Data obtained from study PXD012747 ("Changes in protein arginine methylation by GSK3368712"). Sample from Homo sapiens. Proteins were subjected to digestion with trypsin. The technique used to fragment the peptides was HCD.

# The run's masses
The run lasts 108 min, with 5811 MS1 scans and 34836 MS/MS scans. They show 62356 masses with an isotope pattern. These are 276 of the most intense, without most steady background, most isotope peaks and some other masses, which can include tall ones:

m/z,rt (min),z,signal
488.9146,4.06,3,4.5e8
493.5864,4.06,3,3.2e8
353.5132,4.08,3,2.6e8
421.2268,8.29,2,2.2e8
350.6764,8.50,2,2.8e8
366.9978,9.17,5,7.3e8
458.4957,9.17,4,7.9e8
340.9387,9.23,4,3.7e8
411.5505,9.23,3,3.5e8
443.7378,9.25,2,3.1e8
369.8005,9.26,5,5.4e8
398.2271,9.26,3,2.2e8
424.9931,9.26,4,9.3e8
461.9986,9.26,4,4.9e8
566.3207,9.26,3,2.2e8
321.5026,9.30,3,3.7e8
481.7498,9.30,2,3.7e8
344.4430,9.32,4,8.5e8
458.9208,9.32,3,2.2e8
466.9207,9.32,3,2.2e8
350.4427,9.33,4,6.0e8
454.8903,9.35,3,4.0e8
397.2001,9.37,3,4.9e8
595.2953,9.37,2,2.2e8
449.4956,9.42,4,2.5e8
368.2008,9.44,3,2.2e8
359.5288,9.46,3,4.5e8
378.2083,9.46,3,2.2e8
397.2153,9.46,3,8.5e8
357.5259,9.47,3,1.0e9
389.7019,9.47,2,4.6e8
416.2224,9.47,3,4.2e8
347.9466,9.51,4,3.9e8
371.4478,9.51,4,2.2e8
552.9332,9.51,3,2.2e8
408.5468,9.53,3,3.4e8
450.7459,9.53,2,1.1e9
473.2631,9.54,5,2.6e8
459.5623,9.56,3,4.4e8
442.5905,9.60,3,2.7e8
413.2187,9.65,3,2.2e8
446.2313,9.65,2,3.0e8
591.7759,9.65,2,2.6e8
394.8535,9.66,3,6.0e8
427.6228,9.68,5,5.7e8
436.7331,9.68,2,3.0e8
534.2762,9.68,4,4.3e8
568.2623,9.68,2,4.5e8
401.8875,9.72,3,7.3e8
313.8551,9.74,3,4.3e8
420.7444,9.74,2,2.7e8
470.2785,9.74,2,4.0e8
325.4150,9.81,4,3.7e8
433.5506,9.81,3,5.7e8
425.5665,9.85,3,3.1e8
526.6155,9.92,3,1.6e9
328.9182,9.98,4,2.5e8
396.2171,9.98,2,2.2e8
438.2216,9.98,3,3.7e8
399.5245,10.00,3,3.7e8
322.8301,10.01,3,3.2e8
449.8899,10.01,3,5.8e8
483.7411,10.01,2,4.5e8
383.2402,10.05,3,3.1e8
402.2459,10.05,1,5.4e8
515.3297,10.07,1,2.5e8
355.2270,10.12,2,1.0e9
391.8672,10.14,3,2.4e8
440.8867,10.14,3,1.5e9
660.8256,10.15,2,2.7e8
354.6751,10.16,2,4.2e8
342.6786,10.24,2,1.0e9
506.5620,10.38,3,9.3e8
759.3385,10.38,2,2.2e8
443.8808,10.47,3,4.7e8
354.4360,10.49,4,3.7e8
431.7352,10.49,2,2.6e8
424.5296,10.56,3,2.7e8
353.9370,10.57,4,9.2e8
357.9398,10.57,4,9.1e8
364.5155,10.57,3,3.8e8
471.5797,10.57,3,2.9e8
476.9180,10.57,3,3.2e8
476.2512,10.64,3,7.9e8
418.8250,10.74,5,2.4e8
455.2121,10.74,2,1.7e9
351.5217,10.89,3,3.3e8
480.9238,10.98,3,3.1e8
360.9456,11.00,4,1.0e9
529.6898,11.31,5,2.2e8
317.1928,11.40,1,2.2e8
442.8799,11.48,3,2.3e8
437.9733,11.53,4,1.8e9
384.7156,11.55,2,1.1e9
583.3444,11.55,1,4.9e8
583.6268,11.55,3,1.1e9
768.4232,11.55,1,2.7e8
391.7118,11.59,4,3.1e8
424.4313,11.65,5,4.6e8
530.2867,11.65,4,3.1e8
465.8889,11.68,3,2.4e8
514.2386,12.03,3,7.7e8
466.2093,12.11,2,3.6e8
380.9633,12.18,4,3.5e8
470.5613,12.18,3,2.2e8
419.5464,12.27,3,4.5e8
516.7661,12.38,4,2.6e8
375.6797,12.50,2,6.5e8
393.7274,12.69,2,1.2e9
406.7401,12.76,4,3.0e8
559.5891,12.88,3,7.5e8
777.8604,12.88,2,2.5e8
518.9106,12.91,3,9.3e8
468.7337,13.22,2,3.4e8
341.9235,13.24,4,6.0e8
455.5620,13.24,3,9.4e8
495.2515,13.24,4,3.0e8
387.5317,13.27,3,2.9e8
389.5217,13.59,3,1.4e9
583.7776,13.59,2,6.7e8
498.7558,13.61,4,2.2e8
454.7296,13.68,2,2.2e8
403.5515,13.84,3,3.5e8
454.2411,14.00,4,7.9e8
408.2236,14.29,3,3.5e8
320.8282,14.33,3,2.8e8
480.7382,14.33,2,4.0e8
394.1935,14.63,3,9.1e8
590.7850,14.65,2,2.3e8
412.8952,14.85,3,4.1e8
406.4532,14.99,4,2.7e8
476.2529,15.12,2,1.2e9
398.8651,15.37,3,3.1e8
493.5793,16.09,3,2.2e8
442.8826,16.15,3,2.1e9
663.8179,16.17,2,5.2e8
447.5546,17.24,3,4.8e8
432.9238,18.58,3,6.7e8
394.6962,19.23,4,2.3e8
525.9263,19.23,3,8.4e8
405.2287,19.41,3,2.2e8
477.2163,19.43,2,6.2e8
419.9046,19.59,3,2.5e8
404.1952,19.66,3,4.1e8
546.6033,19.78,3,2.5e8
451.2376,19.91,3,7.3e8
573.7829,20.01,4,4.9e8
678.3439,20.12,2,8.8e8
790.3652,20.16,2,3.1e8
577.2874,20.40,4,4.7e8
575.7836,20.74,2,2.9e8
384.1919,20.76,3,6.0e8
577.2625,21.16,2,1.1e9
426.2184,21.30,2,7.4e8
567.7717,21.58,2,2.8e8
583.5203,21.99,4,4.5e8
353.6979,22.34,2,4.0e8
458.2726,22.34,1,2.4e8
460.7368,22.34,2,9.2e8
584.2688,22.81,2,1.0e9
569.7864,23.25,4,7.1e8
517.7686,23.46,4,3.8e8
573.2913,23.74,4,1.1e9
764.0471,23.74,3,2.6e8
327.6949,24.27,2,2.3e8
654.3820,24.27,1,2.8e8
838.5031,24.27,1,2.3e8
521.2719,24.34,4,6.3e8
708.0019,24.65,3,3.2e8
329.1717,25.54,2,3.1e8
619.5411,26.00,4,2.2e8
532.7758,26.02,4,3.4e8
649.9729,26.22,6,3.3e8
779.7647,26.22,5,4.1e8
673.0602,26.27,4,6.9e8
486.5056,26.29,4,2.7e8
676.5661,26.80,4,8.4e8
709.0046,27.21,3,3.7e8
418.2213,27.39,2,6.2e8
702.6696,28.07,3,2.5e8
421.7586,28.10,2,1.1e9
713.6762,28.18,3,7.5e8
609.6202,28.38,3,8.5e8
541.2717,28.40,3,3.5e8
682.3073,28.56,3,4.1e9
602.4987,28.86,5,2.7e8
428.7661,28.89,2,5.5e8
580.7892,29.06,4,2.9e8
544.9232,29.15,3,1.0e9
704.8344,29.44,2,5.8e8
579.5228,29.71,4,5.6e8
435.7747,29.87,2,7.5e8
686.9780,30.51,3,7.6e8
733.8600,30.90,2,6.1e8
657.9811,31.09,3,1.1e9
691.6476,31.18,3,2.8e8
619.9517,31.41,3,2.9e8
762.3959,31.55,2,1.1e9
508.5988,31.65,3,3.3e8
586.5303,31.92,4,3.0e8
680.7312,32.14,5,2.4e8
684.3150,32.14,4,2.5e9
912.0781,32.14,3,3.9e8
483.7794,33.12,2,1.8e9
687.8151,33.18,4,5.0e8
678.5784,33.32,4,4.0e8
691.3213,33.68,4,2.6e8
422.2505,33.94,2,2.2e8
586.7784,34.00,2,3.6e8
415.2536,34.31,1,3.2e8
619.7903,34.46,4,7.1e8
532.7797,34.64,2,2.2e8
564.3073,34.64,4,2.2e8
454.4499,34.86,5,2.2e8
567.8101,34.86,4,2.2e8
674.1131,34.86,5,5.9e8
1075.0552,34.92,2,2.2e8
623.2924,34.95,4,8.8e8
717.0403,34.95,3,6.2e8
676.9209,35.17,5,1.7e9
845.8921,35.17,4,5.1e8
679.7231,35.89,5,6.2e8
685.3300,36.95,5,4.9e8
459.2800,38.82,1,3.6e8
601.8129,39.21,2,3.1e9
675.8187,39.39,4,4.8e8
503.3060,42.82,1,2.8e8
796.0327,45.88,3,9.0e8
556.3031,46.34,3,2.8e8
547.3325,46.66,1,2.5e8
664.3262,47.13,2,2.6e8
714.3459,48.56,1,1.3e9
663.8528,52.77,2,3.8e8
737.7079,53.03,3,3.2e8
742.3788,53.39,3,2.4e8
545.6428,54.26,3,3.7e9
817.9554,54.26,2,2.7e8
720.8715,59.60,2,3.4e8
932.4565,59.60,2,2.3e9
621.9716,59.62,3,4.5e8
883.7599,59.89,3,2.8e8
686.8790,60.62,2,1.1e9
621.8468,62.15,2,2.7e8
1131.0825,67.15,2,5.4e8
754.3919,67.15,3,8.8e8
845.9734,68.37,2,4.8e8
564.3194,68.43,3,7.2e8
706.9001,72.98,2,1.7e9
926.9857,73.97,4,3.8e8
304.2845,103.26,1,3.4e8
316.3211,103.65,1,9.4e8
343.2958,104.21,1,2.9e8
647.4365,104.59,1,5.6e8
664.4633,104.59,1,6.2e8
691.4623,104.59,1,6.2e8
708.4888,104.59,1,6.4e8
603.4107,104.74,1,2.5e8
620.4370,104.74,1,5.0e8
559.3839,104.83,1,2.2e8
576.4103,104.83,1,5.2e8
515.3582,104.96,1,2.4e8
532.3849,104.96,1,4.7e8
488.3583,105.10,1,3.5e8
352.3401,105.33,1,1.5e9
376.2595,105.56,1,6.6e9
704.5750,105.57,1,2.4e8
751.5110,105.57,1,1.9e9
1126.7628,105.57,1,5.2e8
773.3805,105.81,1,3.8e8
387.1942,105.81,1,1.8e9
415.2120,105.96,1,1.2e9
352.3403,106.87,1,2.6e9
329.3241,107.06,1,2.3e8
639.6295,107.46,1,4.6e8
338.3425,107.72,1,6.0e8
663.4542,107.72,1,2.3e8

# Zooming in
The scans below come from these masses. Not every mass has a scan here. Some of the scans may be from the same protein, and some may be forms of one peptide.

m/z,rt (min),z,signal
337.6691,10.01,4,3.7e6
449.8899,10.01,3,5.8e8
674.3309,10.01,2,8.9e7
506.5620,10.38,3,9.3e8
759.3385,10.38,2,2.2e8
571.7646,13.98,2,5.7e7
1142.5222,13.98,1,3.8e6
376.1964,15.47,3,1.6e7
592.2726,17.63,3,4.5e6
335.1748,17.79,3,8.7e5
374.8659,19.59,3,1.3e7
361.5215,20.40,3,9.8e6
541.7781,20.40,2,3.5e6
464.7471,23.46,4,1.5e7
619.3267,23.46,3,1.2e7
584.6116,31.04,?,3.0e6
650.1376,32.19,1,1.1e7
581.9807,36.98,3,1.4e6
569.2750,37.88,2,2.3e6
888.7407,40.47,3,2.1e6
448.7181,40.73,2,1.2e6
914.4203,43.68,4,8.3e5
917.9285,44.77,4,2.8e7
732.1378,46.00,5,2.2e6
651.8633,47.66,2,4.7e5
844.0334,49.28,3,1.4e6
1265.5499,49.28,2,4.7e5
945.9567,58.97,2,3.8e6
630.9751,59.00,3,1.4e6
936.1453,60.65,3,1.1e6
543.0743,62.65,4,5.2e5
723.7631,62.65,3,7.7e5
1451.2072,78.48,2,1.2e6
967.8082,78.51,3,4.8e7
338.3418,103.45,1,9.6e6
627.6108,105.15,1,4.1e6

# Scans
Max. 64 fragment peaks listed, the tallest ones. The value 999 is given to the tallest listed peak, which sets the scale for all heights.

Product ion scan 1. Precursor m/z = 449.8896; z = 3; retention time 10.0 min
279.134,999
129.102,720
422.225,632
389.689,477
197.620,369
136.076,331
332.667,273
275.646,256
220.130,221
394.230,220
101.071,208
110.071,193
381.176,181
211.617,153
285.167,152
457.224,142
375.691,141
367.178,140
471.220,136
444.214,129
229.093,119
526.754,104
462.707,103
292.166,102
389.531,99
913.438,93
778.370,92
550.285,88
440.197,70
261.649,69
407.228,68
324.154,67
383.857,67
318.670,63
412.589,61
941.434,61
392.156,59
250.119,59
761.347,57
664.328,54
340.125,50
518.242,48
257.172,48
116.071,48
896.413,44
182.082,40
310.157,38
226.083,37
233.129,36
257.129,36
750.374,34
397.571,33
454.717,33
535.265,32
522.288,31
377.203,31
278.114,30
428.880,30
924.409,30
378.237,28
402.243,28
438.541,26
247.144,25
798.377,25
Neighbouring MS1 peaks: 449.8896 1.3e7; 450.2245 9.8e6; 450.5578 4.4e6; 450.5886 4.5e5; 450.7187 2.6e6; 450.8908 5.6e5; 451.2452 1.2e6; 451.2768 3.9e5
Explained peaks: 182.082 (y1+), 279.134 (y2+), 407.228 (y3+), 798.377 (y6+), 285.167 (b3+), 422.225 (b4+), 211.617 (b4++), 550.285 (b5+), 275.646 (b5++), 664.328 (b6+), 332.667 (b6++), 778.370 (b7+), 389.689 (b7++), 941.434 (b8+), 471.220 (b8++), 535.265 (b9++), 324.154 (b6-NH3++), 761.347 (b7-NH3+), 381.176 (b7-NH3++), 924.409 (b8-NH3+), 462.707 (b8-NH3++), 526.754 (b9-NH3++), 257.172 (a3+), 394.230 (a4+), 522.288 (a5+), 750.374 (a7+), 913.438 (a8+), 444.214 (precursor-NH3+++), 229.093 (NN internal), 250.119 (NY-CO internal), 278.114 (NY internal), 292.166 (YK internal), 392.156 (NNY internal), 101.071 (immonium Q), 110.071 (immonium H), 136.076 (immonium Y)
Best hit: R(me)GGHQNNYKPY
P(correct): 99%
Other possibilities: none close
Protein: Heterogeneous nuclear ribonucleoprotein A/B (HNRNPAB, Q99729)

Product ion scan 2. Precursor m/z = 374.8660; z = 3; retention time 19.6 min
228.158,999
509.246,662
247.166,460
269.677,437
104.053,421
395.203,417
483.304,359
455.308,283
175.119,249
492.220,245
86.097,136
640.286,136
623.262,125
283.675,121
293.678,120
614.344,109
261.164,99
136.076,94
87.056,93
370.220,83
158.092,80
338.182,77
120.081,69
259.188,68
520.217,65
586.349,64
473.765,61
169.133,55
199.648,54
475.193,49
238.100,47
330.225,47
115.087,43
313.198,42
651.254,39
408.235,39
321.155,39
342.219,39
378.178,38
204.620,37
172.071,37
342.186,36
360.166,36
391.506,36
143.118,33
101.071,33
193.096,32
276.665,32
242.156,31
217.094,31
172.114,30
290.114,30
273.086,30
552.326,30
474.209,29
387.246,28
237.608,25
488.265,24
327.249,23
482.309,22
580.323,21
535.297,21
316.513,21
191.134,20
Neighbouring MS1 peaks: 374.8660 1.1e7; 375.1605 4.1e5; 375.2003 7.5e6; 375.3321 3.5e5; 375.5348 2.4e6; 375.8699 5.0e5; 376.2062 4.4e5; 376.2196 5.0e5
Explained peaks: 175.119 (y1+), 338.182 (y2+), 395.203 (y3+), 509.246 (y4+), 640.286 (y5+), 313.198 (b3+), 370.220 (b4+), 483.304 (b5+), 242.156 (b5++), 614.344 (b6+), 158.092 (y1-NH3+), 321.155 (y2-NH3+), 378.178 (y3-NH3+), 492.220 (y4-NH3+), 623.262 (y5-NH3+), 101.071 (a2+), 455.308 (a5+), 586.349 (a6+), 172.071 (NG internal), 86.097 (immonium L/I), 87.056 (immonium N), 104.053 (immonium M), 136.076 (immonium Y)
Best hit: GAR(me2)GLMNGYR
P(correct): 85%
Other possibilities: none close
Protein: Caprin-1 (CAPRIN1, Q14444)

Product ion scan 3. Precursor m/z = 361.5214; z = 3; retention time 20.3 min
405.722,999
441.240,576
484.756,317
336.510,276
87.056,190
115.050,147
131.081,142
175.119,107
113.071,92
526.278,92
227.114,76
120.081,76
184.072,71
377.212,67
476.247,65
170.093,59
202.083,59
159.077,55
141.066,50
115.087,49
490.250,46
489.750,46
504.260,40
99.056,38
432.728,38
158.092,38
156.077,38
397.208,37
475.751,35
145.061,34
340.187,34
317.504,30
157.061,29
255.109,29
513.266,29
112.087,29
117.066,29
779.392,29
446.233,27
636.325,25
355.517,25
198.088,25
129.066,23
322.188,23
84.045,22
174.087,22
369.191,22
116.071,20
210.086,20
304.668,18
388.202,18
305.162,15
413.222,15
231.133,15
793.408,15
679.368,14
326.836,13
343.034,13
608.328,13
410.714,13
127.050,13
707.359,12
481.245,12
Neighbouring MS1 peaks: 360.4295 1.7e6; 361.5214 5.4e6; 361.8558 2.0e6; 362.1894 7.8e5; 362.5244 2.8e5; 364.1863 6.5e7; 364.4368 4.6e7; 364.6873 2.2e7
Explained peaks: 175.119 (y1+), 322.188 (y2+), 526.278 (y4+), 377.212 (y6++), 405.722 (y7++), 441.240 (y8++), 484.756 (y9++), 513.266 (y10++), 115.050 (b2+), 202.083 (b3+), 158.092 (y1-NH3+), 305.162 (y2-NH3+), 679.368 (y5-NH3+), 340.187 (y5-NH3++), 793.408 (y7-NH3+), 397.208 (y7-NH3++), 432.728 (y8-NH3++), 475.751 (y9-H2O++), 476.247 (y9-NH3++), 504.260 (y10-H2O++), 184.072 (b3-H2O+), 255.109 (b4-H2O+), 87.056 (a2+), 174.087 (a3+), 355.517 (precursor-H2O+++), 117.066 (GS-CO internal), 127.050 (GS-H2O internal), 129.066 (AG internal), 131.081 (SA-CO internal), 141.066 (SA-H2O internal), 145.061 (GS internal), 159.077 (SA internal), 112.087 (immonium R-NH3), 120.081 (immonium F)
Best hit: GGSAGGR(me)GFFR
P(correct): 99%
Other possibilities: none close
Protein: Cold-inducible RNA-binding protein (CIRBP, Q14011)

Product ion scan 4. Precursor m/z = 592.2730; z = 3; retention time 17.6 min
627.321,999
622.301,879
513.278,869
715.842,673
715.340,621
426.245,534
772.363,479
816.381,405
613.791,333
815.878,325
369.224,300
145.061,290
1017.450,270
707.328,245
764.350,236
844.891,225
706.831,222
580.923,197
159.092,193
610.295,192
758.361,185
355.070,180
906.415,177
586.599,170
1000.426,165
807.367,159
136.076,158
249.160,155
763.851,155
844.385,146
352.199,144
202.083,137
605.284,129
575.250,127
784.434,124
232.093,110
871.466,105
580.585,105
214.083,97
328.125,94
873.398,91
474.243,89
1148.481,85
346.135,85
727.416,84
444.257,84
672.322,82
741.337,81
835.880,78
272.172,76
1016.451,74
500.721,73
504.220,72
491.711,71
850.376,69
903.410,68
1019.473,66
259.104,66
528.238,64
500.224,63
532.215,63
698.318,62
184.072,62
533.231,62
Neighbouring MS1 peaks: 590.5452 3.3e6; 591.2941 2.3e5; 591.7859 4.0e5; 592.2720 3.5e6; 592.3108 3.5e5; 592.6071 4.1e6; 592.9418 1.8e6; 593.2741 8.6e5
Explained peaks: 272.172 (y2+), 369.224 (y3+), 426.245 (y4+), 513.278 (y5+), 627.321 (y6+), 758.361 (y7+), 1016.451 (y10+), 622.301 (y12++), 715.340 (y13++), 772.363 (y14++), 815.878 (y15++), 844.385 (y16++), 145.061 (b2+), 232.093 (b3+), 346.135 (b4+), 532.215 (b5+), 816.381 (b8+), 903.410 (b9+), 1017.450 (b10+), 1148.481 (b11+), 352.199 (y3-NH3+), 610.295 (y6-NH3+), 613.791 (y12-NH3++), 706.831 (y13-NH3++), 763.851 (y14-NH3++), 807.367 (y15-NH3++), 835.880 (y16-NH3++), 214.083 (b3-H2O+), 328.125 (b4-H2O+), 741.337 (b7-H2O+), 1000.426 (b10-NH3+), 500.224 (b10-H2O++), 504.220 (a5+), 586.599 (precursor-NH3+++), 184.072 (SN-H2O internal), 202.083 (SN internal), 259.104 (GSN internal), 159.092 (immonium W), 707.328 (y13-NH3++ isotope), 715.842 (y13++ isotope), 764.350 (y14-NH3++ isotope), 844.891 (y16++ isotope)
Best hit: SGSNWGR(me)GSNMNSGPPR
P(correct): 99%
Other possibilities: none close
Protein: pre-mRNA 3' end processing protein WDR33 (WDR33, Q9C0J8)

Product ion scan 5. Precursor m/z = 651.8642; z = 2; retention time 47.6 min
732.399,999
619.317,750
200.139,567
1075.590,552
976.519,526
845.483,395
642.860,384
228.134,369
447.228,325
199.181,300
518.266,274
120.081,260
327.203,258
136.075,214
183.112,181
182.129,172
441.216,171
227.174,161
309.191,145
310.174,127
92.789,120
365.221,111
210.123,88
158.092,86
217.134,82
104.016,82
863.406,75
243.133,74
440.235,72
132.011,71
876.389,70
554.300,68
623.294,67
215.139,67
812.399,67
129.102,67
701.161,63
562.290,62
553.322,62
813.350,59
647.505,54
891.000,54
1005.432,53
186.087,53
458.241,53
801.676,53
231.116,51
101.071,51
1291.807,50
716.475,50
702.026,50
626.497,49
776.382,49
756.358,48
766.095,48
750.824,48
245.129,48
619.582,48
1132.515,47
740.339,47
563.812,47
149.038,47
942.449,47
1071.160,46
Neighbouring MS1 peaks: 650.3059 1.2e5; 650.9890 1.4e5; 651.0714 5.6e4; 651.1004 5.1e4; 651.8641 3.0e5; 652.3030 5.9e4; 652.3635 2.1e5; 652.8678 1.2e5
Explained peaks: 447.228 (y5+), 518.266 (y6+), 619.317 (y7+), 732.399 (y8+), 845.483 (y9+), 976.519 (y10+), 1075.590 (y11+), 228.134 (b2+), 327.203 (b3+), 458.241 (b4+), 210.123 (b2-H2O+), 309.191 (b3-H2O+), 310.174 (b3-NH3+), 440.235 (b4-H2O+), 441.216 (b4-NH3+), 553.322 (b5-H2O+), 554.300 (b5-NH3+), 101.071 (a1+), 200.139 (a2+), 642.860 (precursor-H2O++), 199.181 (LL-CO internal), 215.139 (LT internal), 227.174 (LL internal), 231.116 (VM internal)
Best hit: QVVMLLTAGSGGR(me)
P(correct): 99%
Other possibilities: none close
Protein: ATP-dependent RNA helicase DHX33 (DHX33, Q9H6R0)

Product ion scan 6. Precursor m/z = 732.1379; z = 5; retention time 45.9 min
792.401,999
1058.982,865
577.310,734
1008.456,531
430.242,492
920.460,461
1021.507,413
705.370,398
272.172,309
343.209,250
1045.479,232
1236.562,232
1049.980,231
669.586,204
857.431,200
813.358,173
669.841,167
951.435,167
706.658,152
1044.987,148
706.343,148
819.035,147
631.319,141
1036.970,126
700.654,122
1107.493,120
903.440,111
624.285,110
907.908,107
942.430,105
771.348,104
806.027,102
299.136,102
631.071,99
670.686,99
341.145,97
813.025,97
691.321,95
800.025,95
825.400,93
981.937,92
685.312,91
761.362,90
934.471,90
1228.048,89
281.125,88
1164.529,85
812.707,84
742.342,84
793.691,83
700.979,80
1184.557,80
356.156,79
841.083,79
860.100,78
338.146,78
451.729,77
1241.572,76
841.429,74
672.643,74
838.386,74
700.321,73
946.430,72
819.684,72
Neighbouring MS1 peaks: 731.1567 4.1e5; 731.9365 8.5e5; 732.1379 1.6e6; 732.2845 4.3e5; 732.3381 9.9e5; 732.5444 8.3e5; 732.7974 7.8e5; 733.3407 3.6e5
Explained peaks: 272.172 (y2+), 343.209 (y3+), 430.242 (y4+), 577.310 (y5+), 705.370 (y6+), 792.401 (y7+), 920.460 (y8+), 1021.507 (y9+), 356.156 (b4+), 706.658 (b20+++), 806.027 (b23+++), 903.440 (y8-NH3+), 451.729 (y8-H2O++), 761.362 (y14-H2O++), 338.146 (b4-H2O+), 813.358 (b9-NH3+), 1228.048 (b24-H2O++), 299.136 (P(ox)AN internal)
Best hit: GP(ox)ANGFRGGYDGYRPSFSNTPNSGYTQSQFSAPR
P(correct): 35%
Other possibilities: none close
Protein: Caprin-1 (CAPRIN1, Q14444), if the peptide is right

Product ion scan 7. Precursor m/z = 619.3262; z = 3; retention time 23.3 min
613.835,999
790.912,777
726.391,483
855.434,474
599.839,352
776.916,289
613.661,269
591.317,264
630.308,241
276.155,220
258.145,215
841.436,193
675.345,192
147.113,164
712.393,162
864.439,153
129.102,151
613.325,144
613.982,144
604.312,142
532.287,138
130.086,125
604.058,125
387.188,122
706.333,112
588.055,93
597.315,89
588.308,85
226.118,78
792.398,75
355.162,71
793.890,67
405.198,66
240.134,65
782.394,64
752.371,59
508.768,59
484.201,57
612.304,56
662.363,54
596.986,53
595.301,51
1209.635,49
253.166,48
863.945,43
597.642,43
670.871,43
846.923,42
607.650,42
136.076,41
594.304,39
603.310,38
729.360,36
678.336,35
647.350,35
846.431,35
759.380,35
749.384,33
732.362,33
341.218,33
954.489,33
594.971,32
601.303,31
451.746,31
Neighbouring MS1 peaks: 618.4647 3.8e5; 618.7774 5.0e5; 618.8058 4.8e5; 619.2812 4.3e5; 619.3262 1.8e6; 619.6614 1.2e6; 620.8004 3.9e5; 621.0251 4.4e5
Explained peaks: 147.113 (y1+), 276.155 (y2+), 405.198 (y3+), 630.308 (y5+), 954.489 (y9+), 591.317 (y11++), 793.890 (y14++), 675.345 (b5+), 732.362 (b6+), 451.746 (b7++), 508.768 (b9++), 613.835 (b11++), 662.363 (b12++), 726.391 (b13++), 790.912 (b14++), 855.434 (b15++), 129.102 (y1-H2O+), 130.086 (y1-NH3+), 258.145 (y2-H2O+), 387.188 (y3-H2O+), 612.304 (y5-H2O+), 253.166 (b2-NH3+), 1209.635 (b11-NH3+), 782.394 (b14-NH3++), 846.431 (b15-H2O++), 846.923 (b15-NH3++), 647.350 (a5+), 613.325 (precursor-H2O+++), 226.118 (PQ internal), 355.162 (PQE internal), 484.201 (PQEE internal), 613.661 (precursor-H2O+++ isotope)
Best hit: LREFEGR(me)GGPLPQEEK
P(correct): 99%
Other possibilities: none close
Protein: pre-mRNA 3' end processing protein WDR33 (WDR33, Q9C0J8)

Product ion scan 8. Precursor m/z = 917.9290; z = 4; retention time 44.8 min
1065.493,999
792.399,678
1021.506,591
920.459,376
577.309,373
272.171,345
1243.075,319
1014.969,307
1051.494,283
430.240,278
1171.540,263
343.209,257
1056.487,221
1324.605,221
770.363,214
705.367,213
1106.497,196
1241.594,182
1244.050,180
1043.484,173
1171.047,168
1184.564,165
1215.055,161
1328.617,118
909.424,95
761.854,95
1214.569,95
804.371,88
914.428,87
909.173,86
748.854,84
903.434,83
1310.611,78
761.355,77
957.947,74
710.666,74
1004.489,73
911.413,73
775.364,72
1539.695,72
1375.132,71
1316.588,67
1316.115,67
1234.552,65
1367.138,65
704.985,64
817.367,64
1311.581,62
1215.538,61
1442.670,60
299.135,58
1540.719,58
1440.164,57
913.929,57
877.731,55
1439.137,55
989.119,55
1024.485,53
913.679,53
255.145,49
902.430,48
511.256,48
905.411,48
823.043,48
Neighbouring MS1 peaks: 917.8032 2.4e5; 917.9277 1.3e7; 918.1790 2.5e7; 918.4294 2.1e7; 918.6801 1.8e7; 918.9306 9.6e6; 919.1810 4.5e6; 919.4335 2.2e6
Explained peaks: 272.171 (y2+), 343.209 (y3+), 430.240 (y4+), 577.309 (y5+), 705.367 (y6+), 792.399 (y7+), 920.459 (y8+), 1021.506 (y9+), 511.256 (y9++), 1184.564 (y10+), 1241.594 (y11+), 1328.617 (y12+), 1442.670 (y13+), 770.363 (y14++), 748.854 (b14++), 914.428 (b17++), 957.947 (b18++), 1014.969 (b19++), 1065.493 (b20++), 710.666 (b20+++), 1171.047 (b22++), 1243.075 (b24++), 1324.605 (b25++), 1375.132 (b26++), 255.145 (y2-NH3+), 903.434 (y8-NH3+), 1310.611 (y12-H2O+), 761.355 (y14-H2O++), 761.854 (y14-NH3++), 1056.487 (b20-H2O++), 1234.552 (b24-NH3++), 913.679 (precursor-NH3++++), 299.135 (PNS internal), 913.929 (precursor-NH3++++ isotope), 1171.540 (b22++ isotope)
Best hit: GPANGFR(me2)GGYDGYRPSFSNTPNSGYTQSQFSAPR
P(correct): 40%
Other possibilities: GPANGFRGGYDGYR(me2)PSFSNTPNSGYTQSQFSAPR (prob. 40%)
The site of the modification is ambiguous.
Protein: Caprin-1 (CAPRIN1, Q14444), if the peptide is right

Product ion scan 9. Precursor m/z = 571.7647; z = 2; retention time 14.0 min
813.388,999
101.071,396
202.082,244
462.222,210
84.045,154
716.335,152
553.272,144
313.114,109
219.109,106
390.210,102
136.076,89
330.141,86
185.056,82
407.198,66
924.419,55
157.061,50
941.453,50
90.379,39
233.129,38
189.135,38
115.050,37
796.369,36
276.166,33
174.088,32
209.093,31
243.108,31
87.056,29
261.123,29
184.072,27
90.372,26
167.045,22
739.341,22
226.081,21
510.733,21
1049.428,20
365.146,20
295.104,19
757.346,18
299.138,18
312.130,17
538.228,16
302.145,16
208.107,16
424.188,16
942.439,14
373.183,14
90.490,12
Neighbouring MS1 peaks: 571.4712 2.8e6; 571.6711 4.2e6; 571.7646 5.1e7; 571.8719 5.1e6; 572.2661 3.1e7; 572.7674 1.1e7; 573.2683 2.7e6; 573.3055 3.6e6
Explained peaks: 189.135 (y1+), 276.166 (y2+), 390.210 (y3+), 553.272 (y4+), 716.335 (y5+), 813.388 (y6+), 407.198 (y6++), 941.453 (y7+), 202.082 (b2+), 330.141 (b3+), 373.183 (y3-NH3+), 796.369 (y6-NH3+), 924.419 (y7-NH3+), 462.222 (y7-H2O++), 184.072 (b2-H2O+), 185.056 (b2-NH3+), 312.130 (b3-H2O+), 313.114 (b3-NH3+), 174.088 (a2+), 302.145 (a3+), 233.129 (PY-CO internal), 243.108 (NQ internal), 261.123 (PY internal), 365.146 (YNS internal), 424.188 (PYY internal), 538.228 (PYYN internal), 84.045 (immonium Q-NH3), 87.056 (immonium N), 101.071 (immonium Q), 136.076 (immonium Y)
Best hit: SNQPYYNSR(me)
P(correct): 99%
Other possibilities: none close
Protein: Caprin-1 (CAPRIN1, Q14444)

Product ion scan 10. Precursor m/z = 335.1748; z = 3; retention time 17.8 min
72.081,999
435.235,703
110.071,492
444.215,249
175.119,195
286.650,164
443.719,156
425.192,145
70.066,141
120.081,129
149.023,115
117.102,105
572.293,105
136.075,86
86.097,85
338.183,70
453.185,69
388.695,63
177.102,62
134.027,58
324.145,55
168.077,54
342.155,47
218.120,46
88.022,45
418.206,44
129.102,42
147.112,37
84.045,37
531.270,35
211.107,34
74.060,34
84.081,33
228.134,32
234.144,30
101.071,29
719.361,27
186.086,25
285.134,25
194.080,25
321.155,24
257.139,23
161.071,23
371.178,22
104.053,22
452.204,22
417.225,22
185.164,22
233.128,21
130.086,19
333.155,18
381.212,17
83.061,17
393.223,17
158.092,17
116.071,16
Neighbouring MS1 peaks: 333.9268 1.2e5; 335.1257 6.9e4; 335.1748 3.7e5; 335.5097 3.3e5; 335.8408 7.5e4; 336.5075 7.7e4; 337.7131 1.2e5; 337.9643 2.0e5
Explained peaks: 175.119 (y1+), 338.183 (y2+), 435.235 (y3+), 218.120 (y3++), 572.293 (y4+), 286.650 (y4++), 719.361 (y5+), 388.695 (y6++), 228.134 (b2+), 158.092 (y1-NH3+), 321.155 (y2-NH3+), 417.225 (y3-H2O+), 418.206 (y3-NH3+), 444.215 (y7-NH3++), 211.107 (b2-NH3+), 186.086 (QG internal), 257.139 (FH-CO internal), 285.134 (FH internal), 333.155 (QGF internal), 342.155 (GFH internal), 70.066 (immonium P), 72.081 (immonium V), 84.045 (immonium Q-NH3), 101.071 (immonium Q), 110.071 (immonium H), 120.081 (immonium F), 136.075 (immonium Y)
Best hit: VQGFHPYR
P(correct): 99%
Other possibilities: none close
Protein: DAZ-associated protein 1 (DAZAP1, Q96EP5)

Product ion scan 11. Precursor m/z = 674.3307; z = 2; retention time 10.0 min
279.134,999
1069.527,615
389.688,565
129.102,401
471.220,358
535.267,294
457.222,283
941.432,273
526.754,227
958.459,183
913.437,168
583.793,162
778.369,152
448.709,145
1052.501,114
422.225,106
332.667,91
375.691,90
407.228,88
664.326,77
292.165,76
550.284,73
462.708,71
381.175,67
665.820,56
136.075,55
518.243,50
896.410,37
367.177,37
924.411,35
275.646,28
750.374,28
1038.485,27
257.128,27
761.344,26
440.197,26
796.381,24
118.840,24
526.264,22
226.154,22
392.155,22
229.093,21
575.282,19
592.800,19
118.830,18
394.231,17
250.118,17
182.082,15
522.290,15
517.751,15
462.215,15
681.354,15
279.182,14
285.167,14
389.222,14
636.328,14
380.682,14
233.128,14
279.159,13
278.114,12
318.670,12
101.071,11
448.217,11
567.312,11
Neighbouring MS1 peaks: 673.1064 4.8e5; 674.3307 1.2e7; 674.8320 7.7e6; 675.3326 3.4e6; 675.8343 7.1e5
Same neutral mass as scan 1, at another charge and at about the same time. Recurring here: that scan's b7+, b7++, b8+, b8++, b9++, y1+, y2+ and y3+.
Explained peaks: 182.082 (y1+), 279.134 (y2+), 407.228 (y3+), 285.167 (b3+), 422.225 (b4+), 550.284 (b5+), 275.646 (b5++), 664.326 (b6+), 332.667 (b6++), 778.369 (b7+), 389.688 (b7++), 941.432 (b8+), 471.220 (b8++), 1069.527 (b9+), 535.267 (b9++), 583.793 (b10++), 761.344 (b7-NH3+), 380.682 (b7-H2O++), 381.175 (b7-NH3++), 924.411 (b8-NH3+), 462.215 (b8-H2O++), 462.708 (b8-NH3++), 1052.501 (b9-NH3+), 526.264 (b9-H2O++), 526.754 (b9-NH3++), 575.282 (b10-NH3++), 394.231 (a4+), 522.290 (a5+), 636.328 (a6+), 750.374 (a7+), 913.437 (a8+), 665.820 (precursor-NH3++), 226.154 (KP internal), 229.093 (NN internal), 250.118 (NY-CO internal), 278.114 (NY internal), 292.165 (YK internal), 392.155 (NNY internal), 101.071 (immonium Q), 136.075 (immonium Y)
Best hit: R(me)GGHQNNYKPY
P(correct): 99%
Other possibilities: none close
Protein: Heterogeneous nuclear ribonucleoprotein A/B (HNRNPAB, Q99729)

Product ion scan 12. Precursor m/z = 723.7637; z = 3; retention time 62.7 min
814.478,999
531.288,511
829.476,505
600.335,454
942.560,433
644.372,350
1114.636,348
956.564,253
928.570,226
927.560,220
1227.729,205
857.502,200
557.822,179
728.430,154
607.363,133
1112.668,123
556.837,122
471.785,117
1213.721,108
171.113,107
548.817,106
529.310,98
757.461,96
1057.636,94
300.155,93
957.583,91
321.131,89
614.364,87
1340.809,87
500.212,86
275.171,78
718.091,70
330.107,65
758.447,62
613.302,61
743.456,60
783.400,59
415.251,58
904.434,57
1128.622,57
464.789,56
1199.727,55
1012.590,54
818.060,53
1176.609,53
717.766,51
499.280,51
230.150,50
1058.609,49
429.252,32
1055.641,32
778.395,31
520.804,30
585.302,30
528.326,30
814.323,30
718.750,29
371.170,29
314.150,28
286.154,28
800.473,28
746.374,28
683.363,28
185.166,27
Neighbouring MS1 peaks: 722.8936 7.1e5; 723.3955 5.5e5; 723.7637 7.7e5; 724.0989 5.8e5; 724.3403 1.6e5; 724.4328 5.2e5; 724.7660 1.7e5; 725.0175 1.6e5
Explained peaks: 275.171 (y3+), 600.335 (y6+), 728.430 (y7+), 829.476 (y8+), 942.560 (y9+), 471.785 (y9++), 1055.641 (y10+), 528.326 (y10++), 1112.668 (y11+), 556.837 (y11++), 1213.721 (y12+), 607.363 (y12++), 743.456 (b7+), 800.473 (b8+), 857.502 (b9+), 429.252 (b9++), 956.564 (b10+), 529.310 (b11++), 1114.636 (b12+), 557.822 (b12++), 1227.729 (b13+), 614.364 (b13++), 1340.809 (b14+), 520.804 (b11-NH3++), 548.817 (b12-H2O++), 928.570 (a10+), 1199.727 (a13+), 717.766 (precursor-H2O+++), 718.091 (precursor-NH3+++), 171.113 (GI internal), 230.150 (TK internal)
Best hit: GFLR(me)GVVGGVTGIITKPVEGAK
P(correct): 99%
Other possibilities: none close
Protein: Intermembrane lipid transfer protein VPS13C (VPS13C, Q709C8)

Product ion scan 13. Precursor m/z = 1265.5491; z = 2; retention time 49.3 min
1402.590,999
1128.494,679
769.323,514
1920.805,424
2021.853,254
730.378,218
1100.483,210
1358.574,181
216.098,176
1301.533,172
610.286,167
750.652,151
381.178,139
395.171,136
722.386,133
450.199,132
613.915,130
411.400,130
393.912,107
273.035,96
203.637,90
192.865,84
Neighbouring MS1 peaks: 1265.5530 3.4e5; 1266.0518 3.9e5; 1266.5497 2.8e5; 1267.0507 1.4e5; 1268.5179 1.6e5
Explained peaks: 381.178 (y3+), 610.286 (y5+), 1128.494 (y10+), 769.323 (b7+), 1100.483 (b10+), 1301.533 (b12+), 1402.590 (b13+), 1920.805 (b18+), 2021.853 (b19+), 216.098 (NT internal), 450.199 (FSNT internal)
Best hit: GGYDGYRPSFSNTPNSGYTQSQF
P(correct): 90%
Other possibilities: none close
Protein: Caprin-1 (CAPRIN1, Q14444)

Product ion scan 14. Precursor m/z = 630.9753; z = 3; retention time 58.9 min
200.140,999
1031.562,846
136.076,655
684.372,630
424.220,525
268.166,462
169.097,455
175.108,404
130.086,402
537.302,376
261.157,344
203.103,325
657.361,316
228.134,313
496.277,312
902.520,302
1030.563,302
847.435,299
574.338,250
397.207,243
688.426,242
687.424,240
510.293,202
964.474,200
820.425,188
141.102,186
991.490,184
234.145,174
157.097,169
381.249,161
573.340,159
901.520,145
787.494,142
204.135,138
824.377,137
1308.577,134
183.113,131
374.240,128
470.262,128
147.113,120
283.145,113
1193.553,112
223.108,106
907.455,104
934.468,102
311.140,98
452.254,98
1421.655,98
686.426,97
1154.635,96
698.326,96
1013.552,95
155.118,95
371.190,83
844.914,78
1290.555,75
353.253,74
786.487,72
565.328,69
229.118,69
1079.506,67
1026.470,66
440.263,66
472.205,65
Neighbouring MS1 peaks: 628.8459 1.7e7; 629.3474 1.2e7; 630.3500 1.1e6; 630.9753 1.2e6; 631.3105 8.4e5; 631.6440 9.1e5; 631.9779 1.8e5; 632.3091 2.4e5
Explained peaks: 147.113 (y1+), 261.157 (y2+), 424.220 (y3+), 537.302 (y4+), 684.372 (y5+), 847.435 (y6+), 934.468 (y7+), 991.490 (y8+), 1193.553 (y10+), 1308.577 (y11+), 1421.655 (y12+), 844.914 (y15++), 203.103 (b2+), 371.190 (b4+), 470.262 (b5+), 130.086 (y1-NH3+), 1290.555 (y11-H2O+), 452.254 (b5-H2O+), 1026.470 (b11-H2O+), 175.108 (a2+), 268.166 (PAV internal), 381.249 (PAVL internal), 496.277 (PAVLD internal), 136.076 (immonium Y)
Best hit: TTPAVLDSDGSYFLYNK
P(correct): 99%
Other possibilities: none close

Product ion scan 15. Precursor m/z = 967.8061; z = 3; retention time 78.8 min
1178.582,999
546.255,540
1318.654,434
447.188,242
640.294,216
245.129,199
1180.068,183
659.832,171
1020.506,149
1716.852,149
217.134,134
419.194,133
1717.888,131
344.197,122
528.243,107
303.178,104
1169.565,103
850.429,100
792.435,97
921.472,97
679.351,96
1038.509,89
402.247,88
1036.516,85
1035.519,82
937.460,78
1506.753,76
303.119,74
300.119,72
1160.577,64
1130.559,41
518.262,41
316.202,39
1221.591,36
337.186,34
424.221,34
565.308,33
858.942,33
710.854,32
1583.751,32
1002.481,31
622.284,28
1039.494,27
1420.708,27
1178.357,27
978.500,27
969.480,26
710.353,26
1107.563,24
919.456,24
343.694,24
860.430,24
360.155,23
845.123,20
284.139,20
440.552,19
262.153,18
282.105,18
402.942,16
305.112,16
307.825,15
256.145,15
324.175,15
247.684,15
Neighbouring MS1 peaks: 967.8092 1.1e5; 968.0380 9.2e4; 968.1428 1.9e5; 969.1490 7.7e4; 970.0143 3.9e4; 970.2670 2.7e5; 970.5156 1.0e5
Explained peaks: 303.178 (y3+), 402.247 (y4+), 565.308 (y5+), 679.351 (y6+), 792.435 (y7+), 921.472 (y8+), 1035.519 (y9+), 518.262 (y9++), 1221.591 (y10+), 1318.654 (y11+), 659.832 (y11++), 710.353 (y12++), 1506.753 (y13+), 1716.852 (y15+), 858.942 (y15++), 1178.582 (y22++), 300.119 (b3+), 447.188 (b4+), 546.255 (b5+), 969.480 (b10+), 1583.751 (b16+), 850.429 (y15-NH3++), 1169.565 (y22-H2O++), 282.105 (b3-H2O+), 528.243 (b5-H2O+), 419.194 (a4+), 217.134 (PF-CO internal), 245.129 (PF internal), 256.145 (PW-CO internal), 284.139 (PW internal), 337.186 (PPAA internal), 344.197 (PFV internal), 360.155 (DPF internal), 424.221 (PPAAS internal), 710.854 (y12++ isotope), 1036.516 (y9+ isotope)
Best hit: SDPFVPPAASSEPLSTPWNELNYVGGR(me)
P(correct): 99%
Other possibilities: none close
Protein: A-kinase anchor protein 8 (AKAP8, O43823)

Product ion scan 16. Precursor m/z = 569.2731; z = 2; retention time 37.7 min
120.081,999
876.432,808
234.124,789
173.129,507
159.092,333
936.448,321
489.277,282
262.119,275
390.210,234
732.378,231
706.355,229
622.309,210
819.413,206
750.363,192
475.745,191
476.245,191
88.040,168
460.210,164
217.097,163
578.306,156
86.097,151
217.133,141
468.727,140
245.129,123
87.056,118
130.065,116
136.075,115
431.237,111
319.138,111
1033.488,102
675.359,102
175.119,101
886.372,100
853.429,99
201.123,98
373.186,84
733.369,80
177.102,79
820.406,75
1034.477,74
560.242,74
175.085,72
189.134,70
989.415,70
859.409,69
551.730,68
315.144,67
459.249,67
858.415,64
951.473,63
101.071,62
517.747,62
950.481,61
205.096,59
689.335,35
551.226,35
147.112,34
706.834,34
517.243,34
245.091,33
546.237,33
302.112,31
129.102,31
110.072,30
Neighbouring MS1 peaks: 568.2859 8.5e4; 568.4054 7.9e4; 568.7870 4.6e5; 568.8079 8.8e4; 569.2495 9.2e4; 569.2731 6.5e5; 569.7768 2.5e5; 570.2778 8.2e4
Explained peaks: 189.134 (y1+), 390.210 (y3+), 489.277 (y4+), 675.359 (y5+), 732.378 (y6+), 819.413 (y7+), 876.432 (y8+), 262.119 (b2+), 319.138 (b3+), 373.186 (y3-NH3+), 858.415 (y8-H2O+), 859.409 (y8-NH3+), 245.091 (b2-NH3+), 302.112 (b3-NH3+), 87.056 (a1+), 234.124 (a2+), 177.102 (FG-CO internal), 205.096 (FG internal), 120.081 (immonium F), 159.092 (immonium W)
Best hit: NFGSGWVSNR(me)
P(correct): 99%
Other possibilities: none close
Protein: Protein SCAF11 (SCAF11, Q99590)

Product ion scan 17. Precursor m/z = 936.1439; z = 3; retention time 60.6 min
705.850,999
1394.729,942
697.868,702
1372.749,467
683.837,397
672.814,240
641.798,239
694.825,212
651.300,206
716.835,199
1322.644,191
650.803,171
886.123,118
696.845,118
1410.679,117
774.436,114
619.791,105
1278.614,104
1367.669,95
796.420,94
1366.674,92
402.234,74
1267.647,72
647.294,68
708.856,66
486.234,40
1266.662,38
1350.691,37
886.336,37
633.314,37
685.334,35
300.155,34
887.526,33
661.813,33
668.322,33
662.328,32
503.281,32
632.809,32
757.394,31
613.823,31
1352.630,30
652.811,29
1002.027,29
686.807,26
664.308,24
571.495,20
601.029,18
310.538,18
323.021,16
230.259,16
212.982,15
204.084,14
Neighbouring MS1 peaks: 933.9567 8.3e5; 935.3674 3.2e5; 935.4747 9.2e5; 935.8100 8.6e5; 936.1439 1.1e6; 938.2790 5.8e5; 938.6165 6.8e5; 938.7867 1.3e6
Explained peaks: nothing assigned
Best hit: not identified

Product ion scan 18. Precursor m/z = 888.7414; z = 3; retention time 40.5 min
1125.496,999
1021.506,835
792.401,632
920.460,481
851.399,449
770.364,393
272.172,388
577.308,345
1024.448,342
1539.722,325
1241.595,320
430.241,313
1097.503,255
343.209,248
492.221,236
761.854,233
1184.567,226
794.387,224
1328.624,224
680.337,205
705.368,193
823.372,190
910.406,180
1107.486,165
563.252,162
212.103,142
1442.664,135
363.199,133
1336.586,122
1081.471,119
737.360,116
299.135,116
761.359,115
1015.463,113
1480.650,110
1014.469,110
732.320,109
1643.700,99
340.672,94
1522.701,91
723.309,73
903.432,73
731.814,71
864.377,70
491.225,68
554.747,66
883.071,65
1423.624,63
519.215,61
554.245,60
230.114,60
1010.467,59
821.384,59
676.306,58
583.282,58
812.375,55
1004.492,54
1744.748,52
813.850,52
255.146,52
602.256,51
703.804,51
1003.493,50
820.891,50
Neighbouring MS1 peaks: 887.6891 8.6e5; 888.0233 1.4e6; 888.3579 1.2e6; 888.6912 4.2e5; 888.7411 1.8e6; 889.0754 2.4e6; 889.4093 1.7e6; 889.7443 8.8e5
Explained peaks: 272.172 (y2+), 343.209 (y3+), 430.241 (y4+), 577.308 (y5+), 705.368 (y6+), 792.401 (y7+), 920.460 (y8+), 1021.506 (y9+), 1184.567 (y10+), 1241.595 (y11+), 1328.624 (y12+), 1442.664 (y13+), 1539.722 (y14+), 770.364 (y14++), 820.891 (y15++), 492.221 (b4+), 676.306 (b6+), 823.372 (b7+), 910.406 (b8+), 1024.448 (b9+), 1125.496 (b10+), 563.252 (b10++), 1336.586 (b12+), 1423.624 (b13+), 1480.650 (b14+), 1643.700 (b15+), 1744.748 (b16+), 255.146 (y2-NH3+), 903.432 (y8-NH3+), 1003.493 (y9-H2O+), 1522.701 (y14-NH3+), 761.359 (y14-H2O++), 761.854 (y14-NH3++), 812.375 (y15-NH3++), 1107.486 (b10-H2O+), 554.245 (b10-H2O++), 703.804 (b13-NH3++), 731.814 (b14-H2O++), 732.320 (b14-NH3++), 813.850 (b15-NH3++), 1097.503 (a10+), 883.071 (precursor-NH3+++), 212.103 (PN internal), 230.114 (TQ internal), 299.135 (PNS internal), 491.225 (QSQF internal), 554.747 (b10-H2O++ isotope), 1004.492 (y9-H2O+ isotope)
Best hit: DGYRPSFSNTPNSGYTQSQFSAPR
P(correct): 99%
Other possibilities: none close
Protein: Caprin-1 (CAPRIN1, Q14444)

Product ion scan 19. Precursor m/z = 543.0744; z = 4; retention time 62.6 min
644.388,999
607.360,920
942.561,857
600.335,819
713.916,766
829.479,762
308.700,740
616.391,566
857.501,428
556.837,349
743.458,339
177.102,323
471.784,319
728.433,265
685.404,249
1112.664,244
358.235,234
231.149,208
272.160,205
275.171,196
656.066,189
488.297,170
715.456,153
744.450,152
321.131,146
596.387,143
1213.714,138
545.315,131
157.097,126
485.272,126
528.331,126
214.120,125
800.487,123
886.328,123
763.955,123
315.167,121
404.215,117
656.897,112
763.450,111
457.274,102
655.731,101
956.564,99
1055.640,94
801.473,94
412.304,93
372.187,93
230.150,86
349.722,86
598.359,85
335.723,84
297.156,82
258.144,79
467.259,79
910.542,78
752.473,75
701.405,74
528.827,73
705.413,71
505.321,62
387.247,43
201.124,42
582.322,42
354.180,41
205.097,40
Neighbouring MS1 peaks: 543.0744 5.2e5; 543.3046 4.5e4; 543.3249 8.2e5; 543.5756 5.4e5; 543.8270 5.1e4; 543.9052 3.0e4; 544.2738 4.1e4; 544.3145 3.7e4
The same neutral mass as scan 12, in a different charge state and at about the same time. Shared peaks include scan 12's y9+, y9++, y10+, y10++, y11+, y11++, y12+ and y12++.
Explained peaks: 275.171 (y3+), 404.215 (y4+), 600.335 (y6+), 728.433 (y7+), 829.479 (y8+), 942.561 (y9+), 471.784 (y9++), 1055.640 (y10+), 528.331 (y10++), 1112.664 (y11+), 556.837 (y11++), 1213.714 (y12+), 607.360 (y12++), 656.897 (y13++), 685.404 (y14++), 457.274 (y14+++), 713.916 (y15++), 763.450 (y16++), 655.731 (y20+++), 205.097 (b2+), 488.297 (b4+), 545.315 (b5+), 644.388 (b6+), 743.458 (b7+), 800.487 (b8+), 857.501 (b9+), 956.564 (b10+), 201.124 (y2-NH3+), 258.144 (y3-NH3+), 485.272 (y5-H2O+), 582.322 (y6-H2O+), 598.359 (y12-H2O++), 177.102 (a2+), 616.391 (a6+), 715.456 (a7+), 157.097 (GV internal), 214.120 (VGG internal), 230.150 (TK internal), 272.160 (TGI internal), 315.167 (GGVT internal), 656.066 (y20+++ isotope), 763.955 (y16++ isotope)
Best hit: GFLR(me)GVVGGVTGIITKPVEGAK
P(correct): 99%
Other possibilities: none close
Protein: Intermembrane lipid transfer protein VPS13C (VPS13C, Q709C8)

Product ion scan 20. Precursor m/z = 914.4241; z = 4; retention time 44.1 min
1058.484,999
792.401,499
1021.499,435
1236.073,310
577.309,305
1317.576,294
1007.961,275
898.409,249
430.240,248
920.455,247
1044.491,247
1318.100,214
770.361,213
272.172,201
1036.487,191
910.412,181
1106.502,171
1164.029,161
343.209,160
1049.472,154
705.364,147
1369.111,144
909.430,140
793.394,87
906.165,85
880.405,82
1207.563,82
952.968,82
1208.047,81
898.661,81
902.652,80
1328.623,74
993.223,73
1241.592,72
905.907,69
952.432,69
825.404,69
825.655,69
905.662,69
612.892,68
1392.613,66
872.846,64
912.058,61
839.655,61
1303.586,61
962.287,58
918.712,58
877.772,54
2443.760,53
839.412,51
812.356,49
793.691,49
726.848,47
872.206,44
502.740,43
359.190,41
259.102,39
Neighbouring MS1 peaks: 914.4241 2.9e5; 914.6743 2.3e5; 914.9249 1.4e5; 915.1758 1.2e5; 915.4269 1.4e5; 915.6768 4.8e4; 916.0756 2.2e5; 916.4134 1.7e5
Compared with scan 18, the neutral mass is about 990.46 Da heavier. Recurring here: that scan's y5+, y6+, y7+, y8+, y9+, y11+, y12+ and y14++. Shifted by that mass, divided by the ion's charge: that scan's b10++ to 1058.484 (b20++ here).
Explained peaks: 272.172 (y2+), 343.209 (y3+), 430.240 (y4+), 577.309 (y5+), 705.364 (y6+), 792.401 (y7+), 920.455 (y8+), 1021.499 (y9+), 1241.592 (y11+), 1328.623 (y12+), 770.361 (y14++), 1106.502 (b11+), 1007.961 (b19++), 1058.484 (b20++), 1164.029 (b22++), 1207.563 (b23++), 1236.073 (b24++), 1317.576 (b25++), 502.740 (y9-NH3++), 898.409 (b17-H2O++), 1049.472 (b20-H2O++), 259.102 (NSG internal)
Best hit: GPANGFR(me)GGYDGYRPSFSNTPNSGYTQSQFSAPR
P(correct): 85%
Other possibilities: none close
Protein: Caprin-1 (CAPRIN1, Q14444)

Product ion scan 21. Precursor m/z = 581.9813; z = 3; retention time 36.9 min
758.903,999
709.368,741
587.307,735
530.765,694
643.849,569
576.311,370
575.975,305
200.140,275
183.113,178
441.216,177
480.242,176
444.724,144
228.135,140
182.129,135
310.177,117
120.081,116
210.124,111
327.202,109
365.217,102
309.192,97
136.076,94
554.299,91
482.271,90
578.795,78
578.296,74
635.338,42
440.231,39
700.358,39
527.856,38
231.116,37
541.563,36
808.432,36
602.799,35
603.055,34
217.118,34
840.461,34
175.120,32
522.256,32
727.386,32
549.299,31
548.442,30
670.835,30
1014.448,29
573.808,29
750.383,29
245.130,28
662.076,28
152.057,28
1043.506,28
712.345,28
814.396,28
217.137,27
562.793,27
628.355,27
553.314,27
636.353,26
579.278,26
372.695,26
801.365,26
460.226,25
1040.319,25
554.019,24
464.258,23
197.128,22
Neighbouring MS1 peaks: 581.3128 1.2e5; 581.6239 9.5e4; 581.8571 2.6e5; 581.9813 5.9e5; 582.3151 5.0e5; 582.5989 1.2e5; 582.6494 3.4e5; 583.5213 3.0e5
Explained peaks: 175.120 (y1+), 460.226 (y6+), 372.695 (y9++), 444.724 (y11++), 480.242 (y12++), 530.765 (y13++), 587.307 (y14++), 643.849 (y15++), 709.368 (y16++), 758.903 (y17++), 808.432 (y18++), 228.135 (b2+), 327.202 (b3+), 814.396 (y10-NH3+), 1043.506 (y13-NH3+), 522.256 (y13-NH3++), 578.296 (y14-H2O++), 578.795 (y14-NH3++), 635.338 (y15-NH3++), 700.358 (y16-H2O++), 750.383 (y17-NH3++), 210.124 (b2-H2O+), 309.192 (b3-H2O+), 310.177 (b3-NH3+), 440.231 (b4-H2O+), 441.216 (b4-NH3+), 553.314 (b5-H2O+), 554.299 (b5-NH3+), 200.140 (a2+), 575.975 (precursor-H2O+++), 576.311 (precursor-NH3+++), 217.137 (ML-CO internal), 231.116 (VM internal), 245.130 (ML internal)
Best hit: QVVMLLTAGSGGR(me)GGGGGR
P(correct): 99%
Other possibilities: none close
Protein: ATP-dependent RNA helicase DHX33 (DHX33, Q9H6R0)

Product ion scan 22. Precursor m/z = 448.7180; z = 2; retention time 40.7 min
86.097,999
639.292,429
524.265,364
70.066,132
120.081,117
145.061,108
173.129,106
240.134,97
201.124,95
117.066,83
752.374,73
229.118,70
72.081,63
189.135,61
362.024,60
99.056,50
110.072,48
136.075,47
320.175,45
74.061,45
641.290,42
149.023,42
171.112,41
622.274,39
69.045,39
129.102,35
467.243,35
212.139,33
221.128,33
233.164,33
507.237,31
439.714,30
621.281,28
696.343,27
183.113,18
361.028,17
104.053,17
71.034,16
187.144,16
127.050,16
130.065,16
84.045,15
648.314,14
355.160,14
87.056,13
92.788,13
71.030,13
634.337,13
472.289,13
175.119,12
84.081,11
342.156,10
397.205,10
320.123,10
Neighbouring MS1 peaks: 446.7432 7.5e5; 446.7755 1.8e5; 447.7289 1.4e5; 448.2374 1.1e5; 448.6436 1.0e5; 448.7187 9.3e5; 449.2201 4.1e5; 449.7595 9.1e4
Explained peaks: 189.135 (y1+), 320.175 (y2+), 467.243 (y3+), 524.265 (y4+), 639.292 (y5+), 752.374 (y6+), 145.061 (b2+), 507.237 (y4-NH3+), 621.281 (y5-H2O+), 127.050 (b2-H2O+), 240.134 (b3-H2O+), 355.160 (b4-H2O+), 117.066 (a2+), 439.714 (precursor-H2O++), 173.129 (SL-CO internal), 183.113 (SL-H2O internal), 201.124 (SL internal), 229.118 (LD internal), 320.123 (DGF internal), 86.097 (immonium L/I), 104.053 (immonium M), 120.081 (immonium F)
Best hit: GSLDGFMR(me)
P(correct): 99%
Other possibilities: none close
Protein: A-kinase anchor protein 8 (AKAP8, O43823)

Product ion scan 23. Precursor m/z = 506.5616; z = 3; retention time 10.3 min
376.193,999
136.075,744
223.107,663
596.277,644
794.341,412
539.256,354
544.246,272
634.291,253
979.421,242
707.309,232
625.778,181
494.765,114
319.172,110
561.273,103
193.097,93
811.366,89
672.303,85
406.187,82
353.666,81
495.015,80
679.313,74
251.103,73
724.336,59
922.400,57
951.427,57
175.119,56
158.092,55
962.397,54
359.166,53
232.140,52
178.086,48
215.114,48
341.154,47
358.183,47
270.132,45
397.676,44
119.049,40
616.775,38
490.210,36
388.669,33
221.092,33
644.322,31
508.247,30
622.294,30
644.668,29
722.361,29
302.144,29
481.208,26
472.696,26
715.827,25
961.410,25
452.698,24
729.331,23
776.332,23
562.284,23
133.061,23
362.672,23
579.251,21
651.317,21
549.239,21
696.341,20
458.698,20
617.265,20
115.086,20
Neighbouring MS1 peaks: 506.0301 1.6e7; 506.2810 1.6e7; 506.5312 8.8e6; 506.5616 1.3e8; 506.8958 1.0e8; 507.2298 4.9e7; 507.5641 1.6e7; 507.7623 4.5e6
Explained peaks: 175.119 (y1+), 232.140 (y2+), 319.172 (y3+), 376.193 (y4+), 539.256 (y5+), 270.132 (y5++), 596.277 (y6+), 724.336 (y7+), 362.672 (y7++), 634.291 (y13++), 715.827 (y14++), 251.103 (b2+), 508.247 (b4+), 622.294 (b6+), 679.313 (b7+), 794.341 (b8+), 397.676 (b8++), 922.400 (b9+), 979.421 (b10+), 490.210 (b10++), 158.092 (y1-NH3+), 215.114 (y2-NH3+), 302.144 (y3-NH3+), 358.183 (y4-H2O+), 359.166 (y4-NH3+), 579.251 (y6-NH3+), 707.309 (y7-NH3+), 353.666 (y7-H2O++), 625.778 (y13-NH3++), 776.332 (b8-H2O+), 388.669 (b8-H2O++), 452.698 (b9-H2O++), 961.410 (b10-H2O+), 962.397 (b10-NH3+), 481.208 (b10-H2O++), 223.107 (a2+), 651.317 (a7+), 951.427 (a10+), 193.097 (GY-CO internal), 221.092 (GY internal), 136.075 (immonium Y)
Best hit: SYSR(me)GGGDQGYGSGR
P(correct): 99%
Other possibilities: none close
Protein: RNA-binding protein 3 (RBM3, P98179)

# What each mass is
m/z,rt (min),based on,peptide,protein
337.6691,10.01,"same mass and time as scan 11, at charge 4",R(me)GGHQNNYKPY,HNRNPAB
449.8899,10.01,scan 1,R(me)GGHQNNYKPY,HNRNPAB
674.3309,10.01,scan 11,R(me)GGHQNNYKPY,HNRNPAB
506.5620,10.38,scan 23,SYSR(me)GGGDQGYGSGR,RBM3
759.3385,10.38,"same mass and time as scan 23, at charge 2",SYSR(me)GGGDQGYGSGR,RBM3
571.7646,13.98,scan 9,SNQPYYNSR(me),CAPRIN1
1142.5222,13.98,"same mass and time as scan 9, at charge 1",SNQPYYNSR(me),CAPRIN1
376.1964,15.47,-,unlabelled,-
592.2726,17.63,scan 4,SGSNWGR(me)GSNMNSGPPR,WDR33
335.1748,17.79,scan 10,VQGFHPYR,DAZAP1
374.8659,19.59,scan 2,GAR(me2)GLMNGYR,CAPRIN1
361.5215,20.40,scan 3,GGSAGGR(me)GFFR,CIRBP
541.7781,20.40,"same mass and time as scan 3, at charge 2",GGSAGGR(me)GFFR,CIRBP
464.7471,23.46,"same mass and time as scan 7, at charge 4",LREFEGR(me)GGPLPQEEK,WDR33
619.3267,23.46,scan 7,LREFEGR(me)GGPLPQEEK,WDR33
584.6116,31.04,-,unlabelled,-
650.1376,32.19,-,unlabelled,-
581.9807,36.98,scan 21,QVVMLLTAGSGGR(me)GGGGGR,DHX33
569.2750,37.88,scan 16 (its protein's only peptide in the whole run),NFGSGWVSNR(me),SCAF11 (rests on one peptide)
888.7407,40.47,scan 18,DGYRPSFSNTPNSGYTQSQFSAPR,CAPRIN1
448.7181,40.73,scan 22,GSLDGFMR(me),AKAP8
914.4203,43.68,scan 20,GPANGFR(me)GGYDGYRPSFSNTPNSGYTQSQFSAPR,CAPRIN1
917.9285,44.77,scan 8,GPANGFR(me2)GGYDGYRPSFSNTPNSGYTQSQFSAPR (only a guess),"CAPRIN1, if the peptide is right"
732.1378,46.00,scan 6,GP(ox)ANGFRGGYDGYRPSFSNTPNSGYTQSQFSAPR (only a guess),"CAPRIN1, if the peptide is right"
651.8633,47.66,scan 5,QVVMLLTAGSGGR(me),DHX33
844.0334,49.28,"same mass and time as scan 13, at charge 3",GGYDGYRPSFSNTPNSGYTQSQF,CAPRIN1
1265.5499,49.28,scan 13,GGYDGYRPSFSNTPNSGYTQSQF,CAPRIN1
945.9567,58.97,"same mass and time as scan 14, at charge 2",TTPAVLDSDGSYFLYNK,-
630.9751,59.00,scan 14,TTPAVLDSDGSYFLYNK,-
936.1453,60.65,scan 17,unlabelled,-
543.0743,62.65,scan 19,GFLR(me)GVVGGVTGIITKPVEGAK,VPS13C
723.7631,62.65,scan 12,GFLR(me)GVVGGVTGIITKPVEGAK,VPS13C
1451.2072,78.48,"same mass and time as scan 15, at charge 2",SDPFVPPAASSEPLSTPWNELNYVGGR(me),AKAP8
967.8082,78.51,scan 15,SDPFVPPAASSEPLSTPWNELNYVGGR(me),AKAP8
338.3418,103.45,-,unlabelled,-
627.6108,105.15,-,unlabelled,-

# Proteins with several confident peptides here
- Scans 2, 9, 13, 18 and 20: 5 peptides of Caprin-1 (CAPRIN1, Q14444). These scans cover residues 600-608 and 617-660 of its 709 residues. Scans 6 and 8 may belong here too.
- Scans 4 and 7: 2 peptides of pre-mRNA 3' end processing protein WDR33 (WDR33, Q9C0J8). These scans cover residues 1029-1044 and 1309-1325 of its 1336 residues.
- Scans 5 and 21: 2 peptides of ATP-dependent RNA helicase DHX33 (DHX33, Q9H6R0). These scans cover residues 31-49 of its 707 residues.
- Scans 15 and 22: 2 peptides of A-kinase anchor protein 8 (AKAP8, O43823). These scans cover residues 181-188 and 207-233 of its 692 residues.